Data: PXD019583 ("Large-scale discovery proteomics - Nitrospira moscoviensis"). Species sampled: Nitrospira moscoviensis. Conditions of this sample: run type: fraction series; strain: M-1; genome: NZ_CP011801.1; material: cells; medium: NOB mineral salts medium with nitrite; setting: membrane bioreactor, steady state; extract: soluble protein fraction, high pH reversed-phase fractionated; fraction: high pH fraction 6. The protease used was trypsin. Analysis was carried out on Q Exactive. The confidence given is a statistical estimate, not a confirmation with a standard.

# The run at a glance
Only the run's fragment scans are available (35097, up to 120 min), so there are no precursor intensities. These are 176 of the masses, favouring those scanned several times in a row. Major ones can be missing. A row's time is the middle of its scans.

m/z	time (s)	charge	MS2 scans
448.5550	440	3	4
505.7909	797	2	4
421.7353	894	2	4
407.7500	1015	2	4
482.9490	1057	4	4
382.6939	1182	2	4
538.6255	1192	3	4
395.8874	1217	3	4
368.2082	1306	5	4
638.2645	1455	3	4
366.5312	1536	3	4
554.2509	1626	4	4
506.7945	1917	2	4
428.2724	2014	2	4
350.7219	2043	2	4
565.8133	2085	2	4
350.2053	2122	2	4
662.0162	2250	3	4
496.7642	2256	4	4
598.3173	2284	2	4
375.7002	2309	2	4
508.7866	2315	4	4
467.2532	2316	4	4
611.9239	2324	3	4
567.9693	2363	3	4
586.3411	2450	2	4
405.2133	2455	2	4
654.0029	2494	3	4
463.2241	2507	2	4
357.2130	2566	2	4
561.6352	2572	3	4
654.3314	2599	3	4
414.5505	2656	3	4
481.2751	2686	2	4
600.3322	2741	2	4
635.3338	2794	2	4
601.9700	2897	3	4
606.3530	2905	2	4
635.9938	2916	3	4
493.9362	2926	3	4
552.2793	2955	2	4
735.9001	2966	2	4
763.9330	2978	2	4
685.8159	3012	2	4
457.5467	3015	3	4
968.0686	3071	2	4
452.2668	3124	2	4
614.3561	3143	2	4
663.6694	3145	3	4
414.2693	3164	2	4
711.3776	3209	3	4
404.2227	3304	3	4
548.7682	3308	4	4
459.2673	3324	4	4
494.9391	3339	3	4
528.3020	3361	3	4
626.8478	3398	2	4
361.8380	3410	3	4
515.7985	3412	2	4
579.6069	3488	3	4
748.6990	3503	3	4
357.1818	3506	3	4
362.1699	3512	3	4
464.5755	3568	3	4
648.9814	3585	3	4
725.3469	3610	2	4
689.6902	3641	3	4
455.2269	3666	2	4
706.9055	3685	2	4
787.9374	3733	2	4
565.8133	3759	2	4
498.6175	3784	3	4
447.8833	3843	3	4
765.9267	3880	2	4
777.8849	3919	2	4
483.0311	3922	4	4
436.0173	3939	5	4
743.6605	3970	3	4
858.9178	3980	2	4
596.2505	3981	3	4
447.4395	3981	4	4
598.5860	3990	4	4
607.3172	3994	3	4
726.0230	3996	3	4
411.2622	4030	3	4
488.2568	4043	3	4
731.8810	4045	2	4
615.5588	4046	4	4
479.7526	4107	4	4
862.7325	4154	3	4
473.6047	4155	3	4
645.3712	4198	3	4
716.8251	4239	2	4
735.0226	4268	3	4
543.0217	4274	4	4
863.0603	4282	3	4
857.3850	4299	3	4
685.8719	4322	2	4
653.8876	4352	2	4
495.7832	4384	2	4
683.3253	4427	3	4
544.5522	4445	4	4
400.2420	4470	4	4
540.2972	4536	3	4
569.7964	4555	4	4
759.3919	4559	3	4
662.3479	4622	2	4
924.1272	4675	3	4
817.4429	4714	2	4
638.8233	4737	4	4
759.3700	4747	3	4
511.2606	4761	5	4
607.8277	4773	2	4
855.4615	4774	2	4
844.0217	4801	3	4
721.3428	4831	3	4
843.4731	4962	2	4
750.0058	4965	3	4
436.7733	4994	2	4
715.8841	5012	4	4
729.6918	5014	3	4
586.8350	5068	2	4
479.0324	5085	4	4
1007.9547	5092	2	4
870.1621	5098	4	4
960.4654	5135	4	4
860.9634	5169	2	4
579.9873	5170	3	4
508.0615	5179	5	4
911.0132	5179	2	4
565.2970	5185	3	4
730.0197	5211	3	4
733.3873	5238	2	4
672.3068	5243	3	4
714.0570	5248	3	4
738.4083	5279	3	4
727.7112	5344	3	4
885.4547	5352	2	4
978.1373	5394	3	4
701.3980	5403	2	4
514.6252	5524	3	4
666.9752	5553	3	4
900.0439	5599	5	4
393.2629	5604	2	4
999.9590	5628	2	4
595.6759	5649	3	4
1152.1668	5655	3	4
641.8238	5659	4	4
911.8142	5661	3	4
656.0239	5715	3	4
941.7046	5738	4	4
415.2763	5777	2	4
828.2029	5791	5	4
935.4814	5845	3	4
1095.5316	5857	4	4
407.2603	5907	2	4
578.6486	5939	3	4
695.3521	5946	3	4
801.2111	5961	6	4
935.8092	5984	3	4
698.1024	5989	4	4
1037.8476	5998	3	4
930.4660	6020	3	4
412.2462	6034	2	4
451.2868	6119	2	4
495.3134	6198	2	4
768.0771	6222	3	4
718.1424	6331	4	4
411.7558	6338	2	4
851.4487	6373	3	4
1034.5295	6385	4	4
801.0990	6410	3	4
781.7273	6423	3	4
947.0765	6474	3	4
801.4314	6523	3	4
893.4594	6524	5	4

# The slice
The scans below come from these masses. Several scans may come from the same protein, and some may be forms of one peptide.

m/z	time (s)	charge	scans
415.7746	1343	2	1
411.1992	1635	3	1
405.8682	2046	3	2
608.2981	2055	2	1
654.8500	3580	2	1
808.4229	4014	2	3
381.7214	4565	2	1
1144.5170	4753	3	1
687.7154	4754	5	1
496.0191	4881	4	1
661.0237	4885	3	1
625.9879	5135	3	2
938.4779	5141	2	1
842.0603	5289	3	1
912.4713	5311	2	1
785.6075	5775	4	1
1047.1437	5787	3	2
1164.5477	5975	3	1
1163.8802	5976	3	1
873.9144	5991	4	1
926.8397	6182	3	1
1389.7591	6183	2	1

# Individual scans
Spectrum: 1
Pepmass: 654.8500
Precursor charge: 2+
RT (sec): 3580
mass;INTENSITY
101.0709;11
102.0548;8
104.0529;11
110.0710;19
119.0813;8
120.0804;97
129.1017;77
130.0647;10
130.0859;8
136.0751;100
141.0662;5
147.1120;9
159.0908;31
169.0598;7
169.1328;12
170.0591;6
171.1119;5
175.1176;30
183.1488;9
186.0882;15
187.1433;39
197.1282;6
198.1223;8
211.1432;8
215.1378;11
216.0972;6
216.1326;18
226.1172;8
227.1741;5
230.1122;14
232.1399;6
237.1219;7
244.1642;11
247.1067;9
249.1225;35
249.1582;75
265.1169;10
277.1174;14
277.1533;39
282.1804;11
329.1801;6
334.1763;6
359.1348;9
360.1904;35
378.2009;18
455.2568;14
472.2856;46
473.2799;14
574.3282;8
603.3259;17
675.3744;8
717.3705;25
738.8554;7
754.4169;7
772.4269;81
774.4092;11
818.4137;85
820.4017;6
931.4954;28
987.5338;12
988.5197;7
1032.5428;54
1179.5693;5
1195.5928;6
Peptide matches:
1. LYTITNMPISR | 99%
From: Arsenosugar biosynthesis radical SAM protein ArsS-like C-terminal domain-containing protein (NITMOv2_4158, A0A0K2GHU4)
Peak labels: [(136.0751, "immonium Y"), (818.4137, "y7"), (249.1582, "a2"), (1032.5428, "y9"), (472.2856, "y4"), (187.1433, "int. TI-CO"), (277.1533, "b2"), (360.1904, "b3-H2O"), (175.1176, "y1"), (931.4954, "y8"), (717.3705, "y6"), (378.2009, "b3"), (603.3259, "y5"), (455.2568, "y4-NH3"), (104.0529, "immonium M"), (215.1378, "int. TI"), (265.1169, "int. YT"), (183.1488, "int. PI-CO"), (247.1067, "int. YT-H2O"), (211.1432, "int. PI"), (237.1219, "int. YT-CO"), (216.0972, "int. TN"), (329.1801, "int. ITN"), (1195.5928, "y10"), (197.1282, "int. TI-H2O")]

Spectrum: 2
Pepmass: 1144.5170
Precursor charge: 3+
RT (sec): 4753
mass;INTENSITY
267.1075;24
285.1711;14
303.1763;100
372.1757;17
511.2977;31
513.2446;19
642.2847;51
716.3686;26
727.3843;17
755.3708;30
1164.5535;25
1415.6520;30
Peptide matches:
1. VFEHELQSC(+57.02)LFSC(+57.02)IHEGGHGLYDQGLDQR | 90%
From: Metal-dependent carboxypeptidase (NITMOv2_0918, A0A0K2G9S9)
Peak labels: [(303.1763, "y2"), (642.2847, "b5"), (755.3708, "b6"), (1415.6520, "y13"), (716.3686, "y6"), (1164.5535, "y10"), (267.1075, "int. EH"), (513.2446, "b4")]

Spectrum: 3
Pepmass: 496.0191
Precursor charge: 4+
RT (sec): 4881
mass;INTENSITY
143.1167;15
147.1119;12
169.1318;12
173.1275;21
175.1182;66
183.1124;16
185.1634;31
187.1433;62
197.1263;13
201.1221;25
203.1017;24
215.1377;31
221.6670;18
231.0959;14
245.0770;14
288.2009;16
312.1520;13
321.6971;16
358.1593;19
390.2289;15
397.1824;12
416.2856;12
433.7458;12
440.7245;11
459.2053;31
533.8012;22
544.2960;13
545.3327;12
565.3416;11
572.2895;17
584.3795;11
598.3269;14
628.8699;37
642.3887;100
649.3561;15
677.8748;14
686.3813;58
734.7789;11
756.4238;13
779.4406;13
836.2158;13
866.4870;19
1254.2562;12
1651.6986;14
Peptide matches:
1. TLEDLITESLSHPELKR | 99%
From: Putative Outer membrane protein TolC (NITMOv2_1475, A0A0K2GBF3)
Peak labels: [(642.3887, "y5"), (175.1182, "y1"), (187.1433, "a2"), (215.1377, "b2"), (459.2053, "b4"), (201.1221, "int. SL"), (203.1017, "int. TE-CO"), (533.8012, "y9^2"), (173.1275, "int. SL-CO"), (866.4870, "y7"), (358.1593, "int. LED"), (572.2895, "b5"), (183.1124, "int. SL-H2O"), (321.6971, "y5^2"), (390.2289, "y6^2"), (598.3269, "y10^2"), (245.0770, "int. ED"), (231.0959, "int. TE"), (544.2960, "a5"), (779.4406, "y6"), (197.1263, "b2-H2O"), (545.3327, "y4"), (433.7458, "y7^2")]

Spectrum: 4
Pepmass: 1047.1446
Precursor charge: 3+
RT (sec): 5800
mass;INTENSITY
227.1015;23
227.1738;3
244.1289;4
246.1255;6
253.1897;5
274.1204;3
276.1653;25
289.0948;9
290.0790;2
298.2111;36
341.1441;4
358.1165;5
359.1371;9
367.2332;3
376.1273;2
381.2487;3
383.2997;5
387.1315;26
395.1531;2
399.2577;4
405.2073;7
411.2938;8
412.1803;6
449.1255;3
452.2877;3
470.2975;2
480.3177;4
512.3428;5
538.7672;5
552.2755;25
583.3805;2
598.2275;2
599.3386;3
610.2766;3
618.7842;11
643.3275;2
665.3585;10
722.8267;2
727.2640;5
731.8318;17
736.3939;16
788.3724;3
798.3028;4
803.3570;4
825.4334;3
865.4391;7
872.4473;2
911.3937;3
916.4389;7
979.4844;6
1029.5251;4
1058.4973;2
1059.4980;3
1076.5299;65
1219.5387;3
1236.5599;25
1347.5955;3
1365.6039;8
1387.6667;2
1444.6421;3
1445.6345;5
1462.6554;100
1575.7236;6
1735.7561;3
Peptide matches:
1. ALLITDEC(+57.02)ISC(+57.02)GAC(+57.02)LPEC(+57.02)PNEAIFETR | 99%
From: Putative ferredoxin-like protein YfhL (yfhL, A0A0K2GJ12)
Peak labels: [(1462.6554, "y12"), (1076.5299, "y9"), (298.2111, "b3"), (387.1315, "int. PEC(+57.02)"), (1236.5599, "y10"), (552.2755, "y4"), (276.1653, "y2"), (227.1015, "int. PE"), (731.8318, "y12^2"), (736.3939, "y6"), (618.7842, "y10^2"), (665.3585, "y5"), (289.0948, "int. C(+57.02)GA"), (1365.6039, "y11"), (411.2938, "b4"), (916.4389, "b8"), (405.2073, "y3"), (865.4391, "y7"), (246.1255, "int. C(+57.02)I-CO"), (412.1803, "int. PNEA"), (979.4844, "y8"), (538.7672, "y9^2"), (383.2997, "a4"), (1445.6345, "y12-NH3"), (512.3428, "b5"), (727.2640, "int. PEC(+57.02)PNE"), (1029.5251, "b9"), (341.1441, "int. PNE"), (1444.6421, "y12-H2O"), (788.3724, "y13^2"), (1735.7561, "y14"), (610.2766, "y10-NH3^2"), (274.1204, "int. C(+57.02)I"), (1347.5955, "y11-H2O"), (449.1255, "int. C(+57.02)GAC(+57.02)"), (227.1738, "int. LL"), (1219.5387, "y10-NH3"), (1059.4980, "y9-NH3"), (598.2275, "int. PEC(+57.02)PN"), (290.0790, "int. EC(+57.02)"), (722.8267, "y12-H2O^2"), (376.1273, "int. SC(+57.02)GA")]

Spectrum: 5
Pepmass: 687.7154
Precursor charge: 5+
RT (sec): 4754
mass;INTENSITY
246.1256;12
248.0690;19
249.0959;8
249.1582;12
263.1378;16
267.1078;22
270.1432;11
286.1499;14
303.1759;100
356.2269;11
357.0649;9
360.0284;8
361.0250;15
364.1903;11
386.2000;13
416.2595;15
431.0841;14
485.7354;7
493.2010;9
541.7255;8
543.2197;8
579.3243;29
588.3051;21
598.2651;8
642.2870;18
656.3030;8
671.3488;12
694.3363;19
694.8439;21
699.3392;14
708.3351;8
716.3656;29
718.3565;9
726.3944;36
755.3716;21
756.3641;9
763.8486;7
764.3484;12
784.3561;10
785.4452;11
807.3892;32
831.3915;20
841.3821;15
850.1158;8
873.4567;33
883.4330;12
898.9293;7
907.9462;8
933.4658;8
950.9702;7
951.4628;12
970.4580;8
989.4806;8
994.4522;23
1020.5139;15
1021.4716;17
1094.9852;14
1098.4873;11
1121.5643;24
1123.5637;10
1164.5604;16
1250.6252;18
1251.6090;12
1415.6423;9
Peptide matches:
1. VFEHELQSC(+57.02)LFSC(+57.02)IHEGGHGLYDQGLDQR via the M+3 peak | 99%
From: Metal-dependent carboxypeptidase (NITMOv2_0918, A0A0K2G9S9)
Peak labels: [(303.1759, "y2"), (716.3656, "y6"), (994.4522, "y8"), (588.3051, "y5"), (755.3716, "b6"), (831.3915, "y7"), (642.2870, "b5"), (1021.4716, "y18^2"), (1164.5604, "y10"), (841.3821, "y15^2"), (286.1499, "y2-NH3"), (699.3392, "y6-NH3"), (1094.9852, "y19^2"), (883.4330, "b7"), (764.3484, "y14-NH3^2"), (1415.6423, "y13"), (543.2197, "int. FEHE"), (970.4580, "b8"), (708.3351, "y13^2"), (763.8486, "y14-H2O^2"), (485.7354, "b8^2")]

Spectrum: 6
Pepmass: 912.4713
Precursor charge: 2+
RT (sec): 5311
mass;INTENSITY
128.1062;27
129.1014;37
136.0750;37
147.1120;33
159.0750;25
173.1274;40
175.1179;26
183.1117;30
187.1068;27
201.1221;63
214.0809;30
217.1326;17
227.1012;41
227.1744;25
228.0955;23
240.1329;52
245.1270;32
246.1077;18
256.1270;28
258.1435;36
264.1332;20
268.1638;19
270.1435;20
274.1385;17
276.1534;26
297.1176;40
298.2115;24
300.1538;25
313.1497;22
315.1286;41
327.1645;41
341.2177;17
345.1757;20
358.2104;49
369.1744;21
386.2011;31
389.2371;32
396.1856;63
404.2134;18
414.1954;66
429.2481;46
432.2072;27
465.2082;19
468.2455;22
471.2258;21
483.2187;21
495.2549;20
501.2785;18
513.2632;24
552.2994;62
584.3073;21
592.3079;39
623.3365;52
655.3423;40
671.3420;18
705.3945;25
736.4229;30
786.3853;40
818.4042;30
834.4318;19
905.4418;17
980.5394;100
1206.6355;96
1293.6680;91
Peptide matches:
1. VTGSSVSPEPFLAYLEK | 99%
From: Metal-dependent carboxypeptidase (NITMOv2_0918, A0A0K2G9S9)
Peak labels: [(980.5394, "y8"), (1206.6355, "y10"), (1293.6680, "y11"), (414.1954, "b5-H2O"), (201.1221, "b2"), (552.2994, "y4"), (623.3365, "y5"), (240.1329, "b3-H2O"), (358.2104, "int. PFL"), (429.2481, "int. PFLA"), (327.1645, "b4-H2O"), (227.1012, "int. PE"), (173.1274, "a2"), (655.3423, "int. PEPFLA"), (592.3079, "int. PFLAY"), (129.1014, "y1-H2O"), (136.0750, "immonium Y"), (258.1435, "b3"), (147.1120, "y1"), (245.1270, "int. PF"), (389.2371, "y3"), (736.4229, "y6"), (183.1117, "b2-H2O"), (256.1270, "int. SSV-H2O"), (432.2072, "b5"), (187.1068, "int. SV"), (276.1534, "y2"), (705.3945, "int. PFLAYL"), (159.0750, "int. TG"), (513.2632, "b6-H2O"), (228.0955, "int. TGS-H2O"), (584.3073, "int. PEPFL"), (345.1757, "b4"), (495.2549, "int. FLAY"), (246.1077, "int. TGS"), (404.2134, "a5"), (217.1326, "int. PF-CO"), (274.1385, "int. SSV")]

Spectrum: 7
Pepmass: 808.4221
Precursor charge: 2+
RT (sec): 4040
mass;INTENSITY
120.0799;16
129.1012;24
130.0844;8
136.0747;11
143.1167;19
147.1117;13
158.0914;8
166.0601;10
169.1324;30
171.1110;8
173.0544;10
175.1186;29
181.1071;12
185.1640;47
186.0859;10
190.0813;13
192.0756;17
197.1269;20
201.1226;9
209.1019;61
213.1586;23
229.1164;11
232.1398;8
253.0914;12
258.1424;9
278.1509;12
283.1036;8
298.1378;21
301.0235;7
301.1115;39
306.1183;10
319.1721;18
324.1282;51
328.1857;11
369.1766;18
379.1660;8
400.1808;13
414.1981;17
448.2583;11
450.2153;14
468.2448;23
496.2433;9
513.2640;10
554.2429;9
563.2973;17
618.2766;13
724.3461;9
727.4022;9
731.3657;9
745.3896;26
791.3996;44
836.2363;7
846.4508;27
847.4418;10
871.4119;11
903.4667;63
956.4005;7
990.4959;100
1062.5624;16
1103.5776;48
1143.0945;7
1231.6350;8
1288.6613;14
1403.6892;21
Peptide matches:
1. VLN(+0.98)GQLSGPSVLMSGR | 99%
From: SCP2 domain-containing protein (NITMOv2_0591, A0A0K2G8V3)
Peak labels: [(990.4959, "y10"), (903.4667, "y9"), (1103.5776, "y11"), (185.1640, "a2"), (301.1115, "int. N(+0.98)GQ"), (175.1186, "y1"), (846.4508, "y8"), (213.1586, "b2"), (1403.6892, "y14"), (319.1721, "y3"), (563.2973, "y5"), (414.1981, "int. LN(+0.98)GQ"), (1288.6613, "y13"), (450.2153, "y4"), (328.1857, "b3"), (513.2640, "b5"), (496.2433, "b5-NH3"), (258.1424, "int. LSG"), (232.1398, "y2"), (1231.6350, "y12"), (158.0914, "y1-NH3")]

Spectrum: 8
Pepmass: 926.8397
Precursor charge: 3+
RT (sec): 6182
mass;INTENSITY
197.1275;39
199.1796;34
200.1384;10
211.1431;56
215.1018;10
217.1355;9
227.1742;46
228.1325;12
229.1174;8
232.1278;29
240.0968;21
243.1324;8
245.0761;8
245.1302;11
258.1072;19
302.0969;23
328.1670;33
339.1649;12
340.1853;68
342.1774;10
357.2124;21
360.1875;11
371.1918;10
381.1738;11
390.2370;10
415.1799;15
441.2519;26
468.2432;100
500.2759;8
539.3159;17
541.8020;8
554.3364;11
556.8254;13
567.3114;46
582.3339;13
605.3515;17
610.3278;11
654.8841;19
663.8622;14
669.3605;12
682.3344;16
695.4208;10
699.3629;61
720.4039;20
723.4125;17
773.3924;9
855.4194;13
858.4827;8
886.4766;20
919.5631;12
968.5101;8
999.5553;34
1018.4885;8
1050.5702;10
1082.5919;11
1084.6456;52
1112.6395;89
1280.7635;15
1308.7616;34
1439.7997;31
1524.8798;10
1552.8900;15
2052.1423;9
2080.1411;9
Peptide matches:
1. ILYPIRENIPVMLIDEGIPLEQVN | 90%
From: Uncharacterized protein (NITMOv2_0249, A0A0K2G6W1)
Peak labels: [(468.2432, "int. PLEQ"), (1112.6395, "b9"), (340.1853, "int. PLE"), (699.3629, "y6"), (1084.6456, "a9"), (227.1742, "b2"), (567.3114, "int. PLEQV"), (199.1796, "a2"), (999.5553, "b8"), (1308.7616, "b11"), (328.1670, "int. PVM"), (1439.7997, "b12"), (232.1278, "y2"), (441.2519, "int. IPVM"), (302.0969, "int. DEG"), (720.4039, "b12^2"), (654.8841, "b11^2"), (723.4125, "int. PIRENI"), (605.3515, "b10^2"), (682.3344, "y6-NH3"), (1552.8900, "b13"), (415.1799, "int. IDEG"), (1280.7635, "a11"), (556.8254, "b9^2"), (669.3605, "int. PVMLID"), (554.3364, "int. PVMLI"), (360.1875, "y3"), (610.3278, "int. PIREN"), (1524.8798, "a13"), (390.2370, "b3"), (342.1774, "y3-H2O"), (215.1018, "y2-NH3"), (371.1918, "int. LEQ"), (2052.1423, "a18"), (2080.1411, "b18")]

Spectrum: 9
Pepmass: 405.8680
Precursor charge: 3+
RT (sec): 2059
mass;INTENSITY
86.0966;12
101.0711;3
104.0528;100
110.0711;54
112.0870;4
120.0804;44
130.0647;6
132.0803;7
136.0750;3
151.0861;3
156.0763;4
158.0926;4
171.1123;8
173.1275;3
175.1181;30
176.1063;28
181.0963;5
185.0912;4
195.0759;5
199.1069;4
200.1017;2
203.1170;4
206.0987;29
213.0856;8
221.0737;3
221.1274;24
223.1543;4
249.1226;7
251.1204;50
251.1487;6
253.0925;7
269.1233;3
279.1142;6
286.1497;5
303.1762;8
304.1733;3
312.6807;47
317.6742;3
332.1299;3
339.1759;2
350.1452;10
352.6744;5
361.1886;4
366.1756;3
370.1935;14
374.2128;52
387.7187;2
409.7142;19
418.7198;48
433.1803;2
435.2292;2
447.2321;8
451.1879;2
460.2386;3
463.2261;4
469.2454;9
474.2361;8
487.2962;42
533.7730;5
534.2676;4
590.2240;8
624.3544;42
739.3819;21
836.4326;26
Peptide matches:
1. MFTPDHLAQR | 99%
From: Metal-dependent carboxypeptidase (NITMOv2_0918, A0A0K2G9S9)
Peak labels: [(104.0528, "immonium M"), (110.0711, "immonium H"), (374.2128, "y3"), (251.1204, "a2"), (418.7198, "y7^2"), (312.6807, "y5^2"), (120.0804, "immonium F"), (624.3544, "y5"), (487.2962, "y4"), (175.1181, "y1"), (836.4326, "y7"), (221.1274, "int. FT-CO"), (739.3819, "y6"), (409.7142, "y7-H2O^2"), (370.1935, "y6^2"), (86.0966, "immonium L/I"), (350.1452, "int. PDH"), (469.2454, "y8^2"), (213.0856, "int. PD"), (303.1762, "y2"), (171.1123, "int. TP-CO"), (253.0925, "int. DH"), (249.1226, "int. FT"), (251.1487, "int. HL"), (279.1142, "b2"), (181.0963, "int. TP-H2O"), (533.7730, "y9-H2O^2"), (286.1497, "y2-NH3"), (361.1886, "y6-H2O^2"), (158.0926, "y1-NH3"), (185.0912, "int. PD-CO"), (199.1069, "int. TP"), (463.2261, "int. PDHL"), (534.2676, "y9-NH3^2"), (112.0870, "immonium R-NH3"), (223.1543, "int. HL-CO"), (101.0711, "immonium Q"), (366.1756, "int. DHL"), (460.2386, "y8-H2O^2"), (200.1017, "int. AQ"), (451.1879, "int. TPDH")]

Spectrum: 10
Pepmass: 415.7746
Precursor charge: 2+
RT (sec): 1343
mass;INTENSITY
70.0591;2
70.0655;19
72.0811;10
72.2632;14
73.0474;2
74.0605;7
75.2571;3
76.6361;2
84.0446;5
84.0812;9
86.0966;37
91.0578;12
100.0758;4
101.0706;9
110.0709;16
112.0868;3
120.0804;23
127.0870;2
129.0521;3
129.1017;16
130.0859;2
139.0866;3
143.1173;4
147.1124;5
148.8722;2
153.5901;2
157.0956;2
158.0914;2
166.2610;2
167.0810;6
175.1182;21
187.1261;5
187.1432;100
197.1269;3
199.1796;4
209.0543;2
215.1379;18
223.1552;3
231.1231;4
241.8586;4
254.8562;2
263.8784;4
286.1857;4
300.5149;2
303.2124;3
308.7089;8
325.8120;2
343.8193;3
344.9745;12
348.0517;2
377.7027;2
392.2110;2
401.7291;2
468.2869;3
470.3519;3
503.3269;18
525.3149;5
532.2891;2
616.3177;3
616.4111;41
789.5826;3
Peptide matches:
1. TILSLKR | 90%
From: Metal-dependent carboxypeptidase (NITMOv2_0918, A0A0K2G9S9)
Peak labels: [(187.1432, "a2"), (616.4111, "y5"), (86.0966, "immonium L/I"), (175.1182, "y1"), (215.1379, "b2"), (503.3269, "y4"), (84.0812, "immonium K-NH3"), (308.7089, "y5^2"), (74.0605, "a1"), (286.1857, "y2-NH3"), (112.0868, "immonium R-NH3"), (197.1269, "b2-H2O"), (303.2124, "y2"), (158.0914, "y1-NH3")]

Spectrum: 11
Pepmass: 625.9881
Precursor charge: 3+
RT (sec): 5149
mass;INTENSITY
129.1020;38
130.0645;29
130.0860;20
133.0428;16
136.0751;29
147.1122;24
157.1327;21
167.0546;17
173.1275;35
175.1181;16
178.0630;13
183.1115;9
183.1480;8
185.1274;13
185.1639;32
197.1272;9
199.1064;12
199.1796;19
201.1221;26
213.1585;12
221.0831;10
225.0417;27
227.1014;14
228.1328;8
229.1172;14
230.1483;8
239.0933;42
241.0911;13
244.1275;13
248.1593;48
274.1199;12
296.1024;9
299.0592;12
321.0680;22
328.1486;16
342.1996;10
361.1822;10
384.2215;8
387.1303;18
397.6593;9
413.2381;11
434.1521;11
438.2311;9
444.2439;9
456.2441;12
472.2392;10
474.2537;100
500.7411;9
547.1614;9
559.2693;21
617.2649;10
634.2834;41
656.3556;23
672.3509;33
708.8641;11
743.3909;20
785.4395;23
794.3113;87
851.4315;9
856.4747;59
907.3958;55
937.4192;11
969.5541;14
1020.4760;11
Peptide matches:
1. SIDKDLLAILC(+57.02)C(+57.02)PETK | 99%
From: Uncharacterized protein (NITMOv2_0249, A0A0K2G6W1)
Peak labels: [(474.2537, "y4"), (794.3113, "y6"), (856.4747, "b8"), (907.3958, "y7"), (248.1593, "y2"), (634.2834, "y5"), (129.1020, "y1-H2O"), (173.1275, "a2"), (672.3509, "b6"), (201.1221, "b2"), (147.1122, "y1"), (785.4395, "b7"), (321.0680, "int. C(+57.02)C(+57.02)"), (157.1327, "int. LA-CO"), (559.2693, "b5"), (130.0860, "y1-NH3"), (387.1303, "int. C(+57.02)PE"), (328.1486, "int. PET"), (133.0428, "immonium C(cam)"), (969.5541, "b9"), (227.1014, "int. PE"), (229.1172, "y4-NH3^2"), (244.1275, "int. DK"), (185.1274, "int. LA"), (199.1064, "int. PE-CO"), (274.1199, "int. LC(+57.02)"), (456.2441, "y4-H2O"), (1020.4760, "y8"), (434.1521, "int. LC(+57.02)C(+57.02)"), (413.2381, "int. DLLA"), (472.2392, "int. IDKD"), (342.1996, "int. DLL"), (617.2649, "y5-NH3"), (397.6593, "y6^2"), (444.2439, "b4"), (547.1614, "int. C(+57.02)C(+57.02)PE"), (183.1115, "b2-H2O"), (384.2215, "b7-H2O^2"), (230.1483, "y2-H2O")]

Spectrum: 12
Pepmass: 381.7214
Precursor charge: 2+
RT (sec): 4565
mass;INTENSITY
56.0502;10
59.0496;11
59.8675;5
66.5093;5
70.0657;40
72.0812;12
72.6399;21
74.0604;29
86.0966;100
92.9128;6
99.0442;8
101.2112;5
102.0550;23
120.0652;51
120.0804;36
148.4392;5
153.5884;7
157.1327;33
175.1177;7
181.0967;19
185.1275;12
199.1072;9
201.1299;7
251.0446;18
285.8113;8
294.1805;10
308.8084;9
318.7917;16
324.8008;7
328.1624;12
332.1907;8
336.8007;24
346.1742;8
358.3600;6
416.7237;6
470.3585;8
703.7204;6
Peptide matches:
1. ALFPTLT | 75%
From: SCP2 domain-containing protein (NITMOv2_0591, A0A0K2G8V3), if the peptide is right
Peak labels: [(86.0966, "immonium L/I"), (120.0652, "y1"), (70.0657, "immonium P"), (120.0804, "immonium F"), (157.1327, "a2"), (74.0604, "immonium T"), (102.0550, "y1-H2O"), (181.0967, "int. PT-H2O"), (185.1275, "b2"), (199.1072, "int. PT"), (346.1742, "int. FPT"), (332.1907, "b3")]

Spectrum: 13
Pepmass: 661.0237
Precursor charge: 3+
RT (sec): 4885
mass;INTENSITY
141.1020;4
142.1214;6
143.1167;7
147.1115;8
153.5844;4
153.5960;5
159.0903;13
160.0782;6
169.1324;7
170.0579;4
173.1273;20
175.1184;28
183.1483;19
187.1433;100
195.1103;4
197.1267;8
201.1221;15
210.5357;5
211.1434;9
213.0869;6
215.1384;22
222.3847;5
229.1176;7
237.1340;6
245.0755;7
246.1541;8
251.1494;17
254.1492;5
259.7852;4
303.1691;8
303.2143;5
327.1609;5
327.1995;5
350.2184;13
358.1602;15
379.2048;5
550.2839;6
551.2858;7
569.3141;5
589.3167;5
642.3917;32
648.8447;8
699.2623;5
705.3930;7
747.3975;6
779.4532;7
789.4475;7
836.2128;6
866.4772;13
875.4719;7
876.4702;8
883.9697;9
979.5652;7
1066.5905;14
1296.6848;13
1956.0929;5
Same neutral mass as scan 3, at another charge and at about the same time. Recurring here: scan 3's b2, y1, y5, y6 and y7.
Peptide matches:
1. TLEDLITESLSHPELKR | 99%
From: Putative Outer membrane protein TolC (NITMOv2_1475, A0A0K2GBF3)
Peak labels: [(187.1433, "a2"), (642.3917, "y5"), (175.1184, "y1"), (215.1384, "b2"), (173.1273, "int. SL-CO"), (201.1221, "int. SL"), (358.1602, "int. LED"), (1066.5905, "y9"), (866.4772, "y7"), (1296.6848, "y11"), (883.9697, "y15^2"), (197.1267, "b2-H2O"), (648.8447, "y11^2"), (245.0755, "int. ED"), (979.5652, "y8"), (705.3930, "y12^2"), (229.1176, "int. DL"), (875.4719, "y15-NH3^2"), (779.4532, "y6"), (589.3167, "y10-H2O^2"), (303.2143, "y2")]

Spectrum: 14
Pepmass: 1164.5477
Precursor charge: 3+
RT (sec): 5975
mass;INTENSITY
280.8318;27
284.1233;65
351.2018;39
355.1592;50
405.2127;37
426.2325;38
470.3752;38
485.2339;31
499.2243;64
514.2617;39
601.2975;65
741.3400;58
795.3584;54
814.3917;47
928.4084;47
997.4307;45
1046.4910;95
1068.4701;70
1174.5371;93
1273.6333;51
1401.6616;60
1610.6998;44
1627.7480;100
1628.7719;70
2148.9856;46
Peptide matches:
1. HVSEQDVMAALDNAAGGPVPEGAVGAGTGMVSYGFK via the M+2 peak | 85%
From: Peptidase S58 (dmpA, A0A0K2G6X3)
Peak labels: [(1627.7480, "y17"), (1046.4910, "y10"), (1174.5371, "y12"), (1068.4701, "b10"), (601.2975, "y5"), (284.1233, "int. PEG"), (499.2243, "b9^2"), (1401.6616, "y15"), (741.3400, "b14^2"), (795.3584, "b7"), (1273.6333, "y13"), (355.1592, "int. PEGA"), (814.3917, "y17^2"), (997.4307, "b9"), (514.2617, "y4"), (351.2018, "y3")]

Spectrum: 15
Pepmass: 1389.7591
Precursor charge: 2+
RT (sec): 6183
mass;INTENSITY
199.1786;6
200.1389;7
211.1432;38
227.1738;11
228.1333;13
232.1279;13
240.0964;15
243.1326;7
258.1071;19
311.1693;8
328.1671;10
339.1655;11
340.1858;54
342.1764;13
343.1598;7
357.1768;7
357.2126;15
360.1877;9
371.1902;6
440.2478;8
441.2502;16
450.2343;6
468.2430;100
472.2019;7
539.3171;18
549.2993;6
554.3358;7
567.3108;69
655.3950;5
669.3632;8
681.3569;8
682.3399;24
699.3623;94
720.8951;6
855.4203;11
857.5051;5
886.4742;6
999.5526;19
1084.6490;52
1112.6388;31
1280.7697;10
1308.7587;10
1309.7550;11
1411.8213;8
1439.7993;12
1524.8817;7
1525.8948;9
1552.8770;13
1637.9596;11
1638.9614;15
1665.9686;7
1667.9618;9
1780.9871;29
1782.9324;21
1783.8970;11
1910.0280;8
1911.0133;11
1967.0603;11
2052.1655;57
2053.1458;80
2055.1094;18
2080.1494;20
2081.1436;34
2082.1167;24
Same neutral mass as scan 8, in a different charge state and at about the same time. The peaks in common include scan 8's b9, b11, b12, b13, b18, y2, y3 and y6.
Peptide matches:
1. ILYPIRENIPVMLIDEGIPLEQVN | 99%
From: Uncharacterized protein (NITMOv2_0249, A0A0K2G6W1)
Peak labels: [(468.2430, "int. PLEQ"), (699.3623, "y6"), (567.3108, "int. PLEQV"), (340.1858, "int. PLE"), (1084.6490, "a9"), (2081.1436, "b18 iso1"), (1112.6388, "b9"), (1780.9871, "b15"), (682.3399, "y6-NH3"), (2080.1494, "b18"), (999.5526, "b8"), (441.2502, "int. IPVM"), (1638.9614, "a14 iso1"), (1552.8770, "b13"), (342.1764, "y3-H2O"), (232.1279, "y2"), (1439.7993, "b12"), (339.1655, "int. ENI-H2O"), (1967.0603, "b17"), (1637.9596, "a14"), (1309.7550, "b11 iso1"), (227.1738, "b2"), (1308.7587, "b11"), (1280.7697, "a11"), (328.1671, "int. PVM"), (1525.8948, "a13 iso1"), (360.1877, "y3"), (669.3632, "int. PVMLID"), (681.3569, "y6-H2O"), (1910.0280, "b16"), (357.1768, "int. ENI"), (1524.8817, "a13"), (472.2019, "y4-NH3"), (1665.9686, "b14"), (343.1598, "y3-NH3"), (554.3358, "int. PVMLI"), (199.1786, "a2"), (371.1902, "int. LEQ")]

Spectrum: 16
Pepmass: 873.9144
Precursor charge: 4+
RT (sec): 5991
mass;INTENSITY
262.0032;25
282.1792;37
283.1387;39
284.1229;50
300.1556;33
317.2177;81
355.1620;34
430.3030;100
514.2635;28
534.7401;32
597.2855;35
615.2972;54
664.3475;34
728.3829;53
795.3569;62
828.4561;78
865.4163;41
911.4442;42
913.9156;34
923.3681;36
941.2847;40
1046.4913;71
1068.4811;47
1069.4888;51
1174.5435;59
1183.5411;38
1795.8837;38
Peptide matches:
1. HVSEQDVMAALDNAAGGPVPEGAVGAGTGMVSYGFK via the M+3 peak | 55%
From: Peptidase S58 (dmpA, A0A0K2G6X3), if the peptide is right
Peak labels: [(1046.4913, "y10"), (795.3569, "b7"), (1174.5435, "y12"), (1069.4888, "b10 iso1"), (284.1229, "int. PEG"), (1068.4811, "b10"), (283.1387, "int. AGGP"), (355.1620, "int. PEGA"), (300.1556, "int. ALD"), (534.7401, "b10^2"), (514.2635, "y4")]

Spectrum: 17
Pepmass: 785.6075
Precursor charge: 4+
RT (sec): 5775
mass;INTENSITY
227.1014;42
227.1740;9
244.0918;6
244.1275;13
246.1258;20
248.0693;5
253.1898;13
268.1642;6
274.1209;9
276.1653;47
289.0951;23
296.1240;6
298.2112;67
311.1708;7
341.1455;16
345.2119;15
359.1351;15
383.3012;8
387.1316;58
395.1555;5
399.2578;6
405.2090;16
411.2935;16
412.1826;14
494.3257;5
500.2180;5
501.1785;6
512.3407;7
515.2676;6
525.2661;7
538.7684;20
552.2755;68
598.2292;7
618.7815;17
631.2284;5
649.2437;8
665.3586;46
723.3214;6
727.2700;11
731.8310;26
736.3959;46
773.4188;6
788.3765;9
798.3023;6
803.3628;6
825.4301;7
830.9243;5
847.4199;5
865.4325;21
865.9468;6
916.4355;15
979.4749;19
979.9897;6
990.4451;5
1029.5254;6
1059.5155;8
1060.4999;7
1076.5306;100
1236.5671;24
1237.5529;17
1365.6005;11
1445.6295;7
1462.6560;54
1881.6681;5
Same neutral mass as scan 4, at another charge and at about the same time. Shared peaks include that scan's y9, y9^2, y10, y10^2, y11, y12, y12^2 and y13^2.
Peptide matches:
1. ALLITDEC(+57.02)ISC(+57.02)GAC(+57.02)LPEC(+57.02)PNEAIFETR | 99%
From: Putative ferredoxin-like protein YfhL (yfhL, A0A0K2GJ12)
Peak labels: [(1076.5306, "y9"), (552.2755, "y4"), (298.2112, "b3"), (387.1316, "int. PEC(+57.02)"), (1462.6560, "y12"), (276.1653, "y2"), (665.3586, "y5"), (736.3959, "y6"), (227.1014, "int. PE"), (731.8310, "y12^2"), (1236.5671, "y10"), (289.0951, "int. C(+57.02)GA"), (865.4325, "y7"), (246.1258, "int. C(+57.02)I-CO"), (538.7684, "y9^2"), (979.4749, "y8"), (618.7815, "y10^2"), (411.2935, "b4"), (405.2090, "y3"), (341.1455, "int. PNE"), (916.4355, "b8"), (412.1826, "int. PNEA"), (727.2700, "int. PEC(+57.02)PNE"), (1365.6005, "y11"), (227.1740, "int. LL"), (274.1209, "int. C(+57.02)I"), (788.3765, "y13^2"), (1059.5155, "y9-NH3"), (383.3012, "a4"), (512.3407, "b5"), (1445.6295, "y12-NH3"), (598.2292, "int. PEC(+57.02)PN"), (525.2661, "int. PNEAI"), (244.0918, "int. NE"), (723.3214, "y12-NH3^2"), (1029.5254, "b9"), (847.4199, "y7-H2O"), (500.2180, "int. C(+57.02)LPE"), (494.3257, "b5-H2O"), (248.0693, "int. SC(+57.02)")]

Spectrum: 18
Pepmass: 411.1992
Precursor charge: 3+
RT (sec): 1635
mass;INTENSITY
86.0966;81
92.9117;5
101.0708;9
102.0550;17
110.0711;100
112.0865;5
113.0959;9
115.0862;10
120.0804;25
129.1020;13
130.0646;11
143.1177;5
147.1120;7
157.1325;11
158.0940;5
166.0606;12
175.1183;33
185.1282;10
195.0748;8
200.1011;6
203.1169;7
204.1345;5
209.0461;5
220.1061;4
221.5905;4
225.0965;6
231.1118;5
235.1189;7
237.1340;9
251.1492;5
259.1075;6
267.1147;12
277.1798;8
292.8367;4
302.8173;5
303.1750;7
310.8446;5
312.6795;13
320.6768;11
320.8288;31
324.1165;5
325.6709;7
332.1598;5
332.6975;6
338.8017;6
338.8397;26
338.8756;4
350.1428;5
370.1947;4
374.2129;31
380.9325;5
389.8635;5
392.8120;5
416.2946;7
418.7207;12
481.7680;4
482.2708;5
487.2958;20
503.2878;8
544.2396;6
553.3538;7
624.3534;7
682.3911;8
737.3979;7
Compared with scan 9, this peptide measures about 15.99 Da heavier. Recurring here: scan 9's y1, y2, y3, y4, y5, y5^2, y6^2 and y7^2.
Peptide matches:
1. M(+15.99)FTPDHLAQR | 99%
From: Metal-dependent carboxypeptidase (NITMOv2_0918, A0A0K2G9S9)
Peak labels: [(110.0711, "immonium H"), (86.0966, "immonium L/I"), (175.1183, "y1"), (374.2129, "y3"), (120.0804, "immonium F"), (487.2958, "y4"), (312.6795, "y5^2"), (418.7207, "y7^2"), (267.1147, "a2"), (157.1325, "int. LA-CO"), (185.1282, "int. LA"), (101.0708, "immonium Q"), (624.3534, "y5"), (303.1750, "y2"), (200.1011, "int. AQ"), (544.2396, "b5-CH4SO"), (350.1428, "int. PDH"), (112.0865, "immonium R-NH3"), (158.0940, "y1-NH3"), (231.1118, "b2-CH4SO"), (389.8635, "precursor-CH4SO^3"), (332.1598, "b3-CH4SO"), (251.1492, "int. HL"), (370.1947, "y6^2")]

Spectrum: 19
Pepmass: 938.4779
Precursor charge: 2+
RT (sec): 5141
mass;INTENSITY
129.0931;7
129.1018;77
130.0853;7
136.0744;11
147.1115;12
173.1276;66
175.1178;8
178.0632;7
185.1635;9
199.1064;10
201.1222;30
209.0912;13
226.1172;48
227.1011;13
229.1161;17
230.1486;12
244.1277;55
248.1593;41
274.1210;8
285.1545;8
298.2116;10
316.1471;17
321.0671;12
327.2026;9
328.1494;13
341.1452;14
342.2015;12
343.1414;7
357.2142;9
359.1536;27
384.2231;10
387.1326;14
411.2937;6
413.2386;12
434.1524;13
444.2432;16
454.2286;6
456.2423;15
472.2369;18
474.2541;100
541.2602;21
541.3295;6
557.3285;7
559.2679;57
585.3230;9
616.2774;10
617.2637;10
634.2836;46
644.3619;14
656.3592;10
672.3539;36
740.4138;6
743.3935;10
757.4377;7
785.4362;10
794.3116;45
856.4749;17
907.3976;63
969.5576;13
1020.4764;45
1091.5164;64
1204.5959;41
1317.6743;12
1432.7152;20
Same neutral mass as scan 11, at another charge and at about the same time. The peaks in common include scan 11's b9, y1, y2, y4, y5, y6, y7 and y8.
Peptide matches:
1. SIDKDLLAILC(+57.02)C(+57.02)PETK | 99%
From: Uncharacterized protein (NITMOv2_0249, A0A0K2G6W1)
Peak labels: [(474.2541, "y4"), (129.1018, "y1-H2O"), (173.1276, "a2"), (1091.5164, "y9"), (907.3976, "y7"), (559.2679, "b5"), (244.1277, "int. DK"), (634.2836, "y5"), (794.3116, "y6"), (1020.4764, "y8"), (248.1593, "y2"), (1204.5959, "y10"), (672.3539, "b6"), (201.1222, "b2"), (359.1536, "int. DKD"), (541.2602, "b5-H2O"), (1432.7152, "y12"), (472.2369, "int. IDKD"), (856.4749, "b8"), (229.1161, "int. ID"), (316.1471, "b3"), (444.2432, "b4"), (456.2423, "y4-H2O"), (387.1326, "int. C(+57.02)PE"), (644.3619, "a6"), (328.1494, "int. PET"), (209.0912, "int. PE-H2O"), (227.1011, "int. PE"), (969.5576, "b9"), (434.1524, "int. LC(+57.02)C(+57.02)"), (342.2015, "int. DLL"), (321.0671, "int. C(+57.02)C(+57.02)"), (230.1486, "y2-H2O"), (1317.6743, "y11"), (147.1115, "y1"), (413.2386, "int. DLLA"), (785.4362, "b7"), (298.2116, "int. LLA"), (617.2637, "y5-NH3"), (199.1064, "int. PE-CO"), (616.2774, "y5-H2O"), (357.2142, "int. IDK"), (274.1210, "int. LC(+57.02)"), (130.0853, "y1-NH3"), (757.4377, "a7"), (411.2937, "int. LLAI")]

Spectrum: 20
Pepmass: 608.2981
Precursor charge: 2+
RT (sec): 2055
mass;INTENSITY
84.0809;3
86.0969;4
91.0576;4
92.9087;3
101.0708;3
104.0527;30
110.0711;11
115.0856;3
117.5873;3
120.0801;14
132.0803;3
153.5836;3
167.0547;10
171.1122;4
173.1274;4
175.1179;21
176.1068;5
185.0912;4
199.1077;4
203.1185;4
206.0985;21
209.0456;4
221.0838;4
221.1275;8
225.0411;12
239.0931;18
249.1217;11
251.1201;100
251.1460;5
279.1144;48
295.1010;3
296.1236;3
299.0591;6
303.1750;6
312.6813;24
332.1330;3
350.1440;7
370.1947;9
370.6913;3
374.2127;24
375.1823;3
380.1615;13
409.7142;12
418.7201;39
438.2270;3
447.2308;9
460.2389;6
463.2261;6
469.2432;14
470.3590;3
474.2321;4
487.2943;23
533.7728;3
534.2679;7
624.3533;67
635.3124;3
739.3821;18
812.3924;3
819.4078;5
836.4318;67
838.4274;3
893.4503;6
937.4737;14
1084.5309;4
The same neutral mass as scan 9, in a different charge state and at about the same time. The peaks in common include scan 9's y4, y5, y5^2, y6, y6^2, y7, y7^2 and y8^2.
Peptide matches:
1. MFTPDHLAQR | 99%
From: Metal-dependent carboxypeptidase (NITMOv2_0918, A0A0K2G9S9)
Peak labels: [(251.1201, "a2"), (836.4318, "y7"), (624.3533, "y5"), (279.1144, "b2"), (418.7201, "y7^2"), (104.0527, "immonium M"), (312.6813, "y5^2"), (374.2127, "y3"), (487.2943, "y4"), (175.1179, "y1"), (739.3821, "y6"), (937.4737, "y8"), (469.2432, "y8^2"), (120.0801, "immonium F"), (380.1615, "b3"), (409.7142, "y7-H2O^2"), (249.1217, "int. FT"), (110.0711, "immonium H"), (370.1947, "y6^2"), (221.1275, "int. FT-CO"), (350.1440, "int. PDH"), (534.2679, "y9-NH3^2"), (460.2389, "y8-H2O^2"), (303.1750, "y2"), (463.2261, "int. PDHL"), (819.4078, "y7-NH3"), (86.0969, "immonium L/I"), (199.1077, "int. TP"), (171.1122, "int. TP-CO"), (533.7728, "y9-H2O^2"), (101.0708, "immonium Q")]

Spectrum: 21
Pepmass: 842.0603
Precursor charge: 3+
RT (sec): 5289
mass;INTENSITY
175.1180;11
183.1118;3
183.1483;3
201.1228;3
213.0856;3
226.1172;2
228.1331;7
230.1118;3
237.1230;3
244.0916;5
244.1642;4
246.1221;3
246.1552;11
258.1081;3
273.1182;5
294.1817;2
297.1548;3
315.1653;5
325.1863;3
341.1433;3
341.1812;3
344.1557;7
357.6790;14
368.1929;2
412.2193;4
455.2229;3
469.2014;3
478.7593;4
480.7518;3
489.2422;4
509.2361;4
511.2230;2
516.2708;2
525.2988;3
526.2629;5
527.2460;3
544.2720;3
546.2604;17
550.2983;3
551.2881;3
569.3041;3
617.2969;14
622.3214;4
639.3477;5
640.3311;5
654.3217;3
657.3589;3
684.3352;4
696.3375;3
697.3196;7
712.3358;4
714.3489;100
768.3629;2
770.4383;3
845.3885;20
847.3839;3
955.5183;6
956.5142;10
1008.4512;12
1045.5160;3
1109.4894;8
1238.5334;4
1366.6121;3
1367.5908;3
Peptide matches:
1. INSAASLLSWDQETYMPAGGGEAR | 98%
From: Metal-dependent carboxypeptidase (NITMOv2_0918, A0A0K2G9S9)
Peak labels: [(714.3489, "y8"), (845.3885, "y9"), (546.2604, "y6"), (357.6790, "y8^2"), (617.2969, "y7"), (1008.4512, "y10"), (175.1180, "y1"), (246.1552, "y2"), (1109.4894, "y11"), (344.1557, "int. NSAA"), (228.1331, "b2"), (697.3196, "y8-NH3"), (640.3311, "b7-NH3"), (526.2629, "b6-H2O"), (273.1182, "int. NSA"), (315.1653, "b3"), (639.3477, "b7-H2O"), (244.0916, "int. DQ"), (1238.5334, "y12"), (489.2422, "y5"), (469.2014, "int. PAGGGE"), (258.1081, "int. QE"), (657.3589, "b7"), (297.1548, "b3-H2O"), (527.2460, "b6-NH3"), (1366.6121, "y13"), (230.1118, "int. SAA"), (201.1228, "int. SL"), (696.3375, "y8-H2O"), (770.4383, "b8"), (544.2720, "b6"), (183.1118, "int. SL-H2O"), (226.1172, "int. PAG"), (368.1929, "b4-H2O")]

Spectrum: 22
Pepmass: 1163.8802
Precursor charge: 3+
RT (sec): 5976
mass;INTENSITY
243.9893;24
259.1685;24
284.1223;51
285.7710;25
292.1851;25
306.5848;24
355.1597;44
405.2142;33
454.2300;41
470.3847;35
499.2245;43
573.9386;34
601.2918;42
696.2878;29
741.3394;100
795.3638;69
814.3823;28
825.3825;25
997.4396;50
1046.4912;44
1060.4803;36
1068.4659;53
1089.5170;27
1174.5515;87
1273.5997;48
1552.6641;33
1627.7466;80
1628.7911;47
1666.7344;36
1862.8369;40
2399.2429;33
Peptide matches:
1. HVSEQDVMAALDNAAGGPVPEGAVGAGTGMVSYGFK | 90%
From: Peptidase S58 (dmpA, A0A0K2G6X3)
Peak labels: [(741.3394, "b14^2"), (1174.5515, "y12"), (1627.7466, "y17"), (795.3638, "b7"), (1068.4659, "b10"), (284.1223, "int. PEG"), (997.4396, "b9"), (1273.5997, "y13"), (1046.4912, "y10"), (355.1597, "int. PEGA"), (499.2245, "b9^2"), (601.2918, "y5"), (1862.8369, "b19"), (1666.7344, "b17"), (1552.6641, "b15"), (696.2878, "b6"), (814.3823, "y17^2")]

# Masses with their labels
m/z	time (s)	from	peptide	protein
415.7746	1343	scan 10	TILSLKR	Metal-dependent carboxypeptidase (A0A0K2G9S9)
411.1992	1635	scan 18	M(+15.99)FTPDHLAQR	Metal-dependent carboxypeptidase (A0A0K2G9S9)
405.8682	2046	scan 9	MFTPDHLAQR	Metal-dependent carboxypeptidase (A0A0K2G9S9)
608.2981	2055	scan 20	MFTPDHLAQR	Metal-dependent carboxypeptidase (A0A0K2G9S9)
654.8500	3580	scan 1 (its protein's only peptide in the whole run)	LYTITNMPISR	Arsenosugar biosynthesis radical SAM protein ArsS-like C-terminal domain-containing protein (A0A0K2GHU4) (rests on one peptide)
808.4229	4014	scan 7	VLN(+0.98)GQLSGPSVLMSGR	SCP2 domain-containing protein (A0A0K2G8V3)
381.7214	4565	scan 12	ALFPTLT (uncertain)	SCP2 domain-containing protein (A0A0K2G8V3), if the peptide is right
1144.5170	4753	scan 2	VFEHELQSC(+57.02)LFSC(+57.02)IHEGGHGLYDQGLDQR	Metal-dependent carboxypeptidase (A0A0K2G9S9)
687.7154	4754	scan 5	VFEHELQSC(+57.02)LFSC(+57.02)IHEGGHGLYDQGLDQR via the M+3 peak	Metal-dependent carboxypeptidase (A0A0K2G9S9)
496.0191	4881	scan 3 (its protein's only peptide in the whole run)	TLEDLITESLSHPELKR	Putative Outer membrane protein TolC (A0A0K2GBF3) (rests on one peptide)
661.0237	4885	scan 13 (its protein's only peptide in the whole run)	TLEDLITESLSHPELKR	Putative Outer membrane protein TolC (A0A0K2GBF3) (rests on one peptide)
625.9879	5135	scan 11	SIDKDLLAILC(+57.02)C(+57.02)PETK	Uncharacterized protein (A0A0K2G6W1)
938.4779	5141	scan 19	SIDKDLLAILC(+57.02)C(+57.02)PETK	Uncharacterized protein (A0A0K2G6W1)
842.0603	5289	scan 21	INSAASLLSWDQETYMPAGGGEAR	Metal-dependent carboxypeptidase (A0A0K2G9S9)
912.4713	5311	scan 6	VTGSSVSPEPFLAYLEK	Metal-dependent carboxypeptidase (A0A0K2G9S9)
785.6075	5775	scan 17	ALLITDEC(+57.02)ISC(+57.02)GAC(+57.02)LPEC(+57.02)PNEAIFETR	yfhL
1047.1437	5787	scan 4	ALLITDEC(+57.02)ISC(+57.02)GAC(+57.02)LPEC(+57.02)PNEAIFETR	yfhL
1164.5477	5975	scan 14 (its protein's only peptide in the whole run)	HVSEQDVMAALDNAAGGPVPEGAVGAGTGMVSYGFK via the M+2 peak	dmpA (rests on one peptide)
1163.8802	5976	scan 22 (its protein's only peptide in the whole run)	HVSEQDVMAALDNAAGGPVPEGAVGAGTGMVSYGFK	dmpA (rests on one peptide)
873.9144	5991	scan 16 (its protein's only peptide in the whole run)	HVSEQDVMAALDNAAGGPVPEGAVGAGTGMVSYGFK via the M+3 peak (uncertain)	dmpA, if the peptide is right (rests on one peptide)
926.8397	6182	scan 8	ILYPIRENIPVMLIDEGIPLEQVN	Uncharacterized protein (A0A0K2G6W1)
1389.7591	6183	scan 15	ILYPIRENIPVMLIDEGIPLEQVN	Uncharacterized protein (A0A0K2G6W1)

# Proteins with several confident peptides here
- Scans 2, 5, 6, 9, 10, 18, 20 and 21: 5 peptides of Metal-dependent carboxypeptidase (NITMOv2_0918, A0A0K2G9S9). These scans cover residues 20-43, 144-150, 260-288 and 476-502 of its 510 residues.
- Scans 8, 11, 15 and 19: 2 peptides of Uncharacterized protein (NITMOv2_0249, A0A0K2G6W1). These scans cover residues 2-17 and 63-86 of its 86 residues.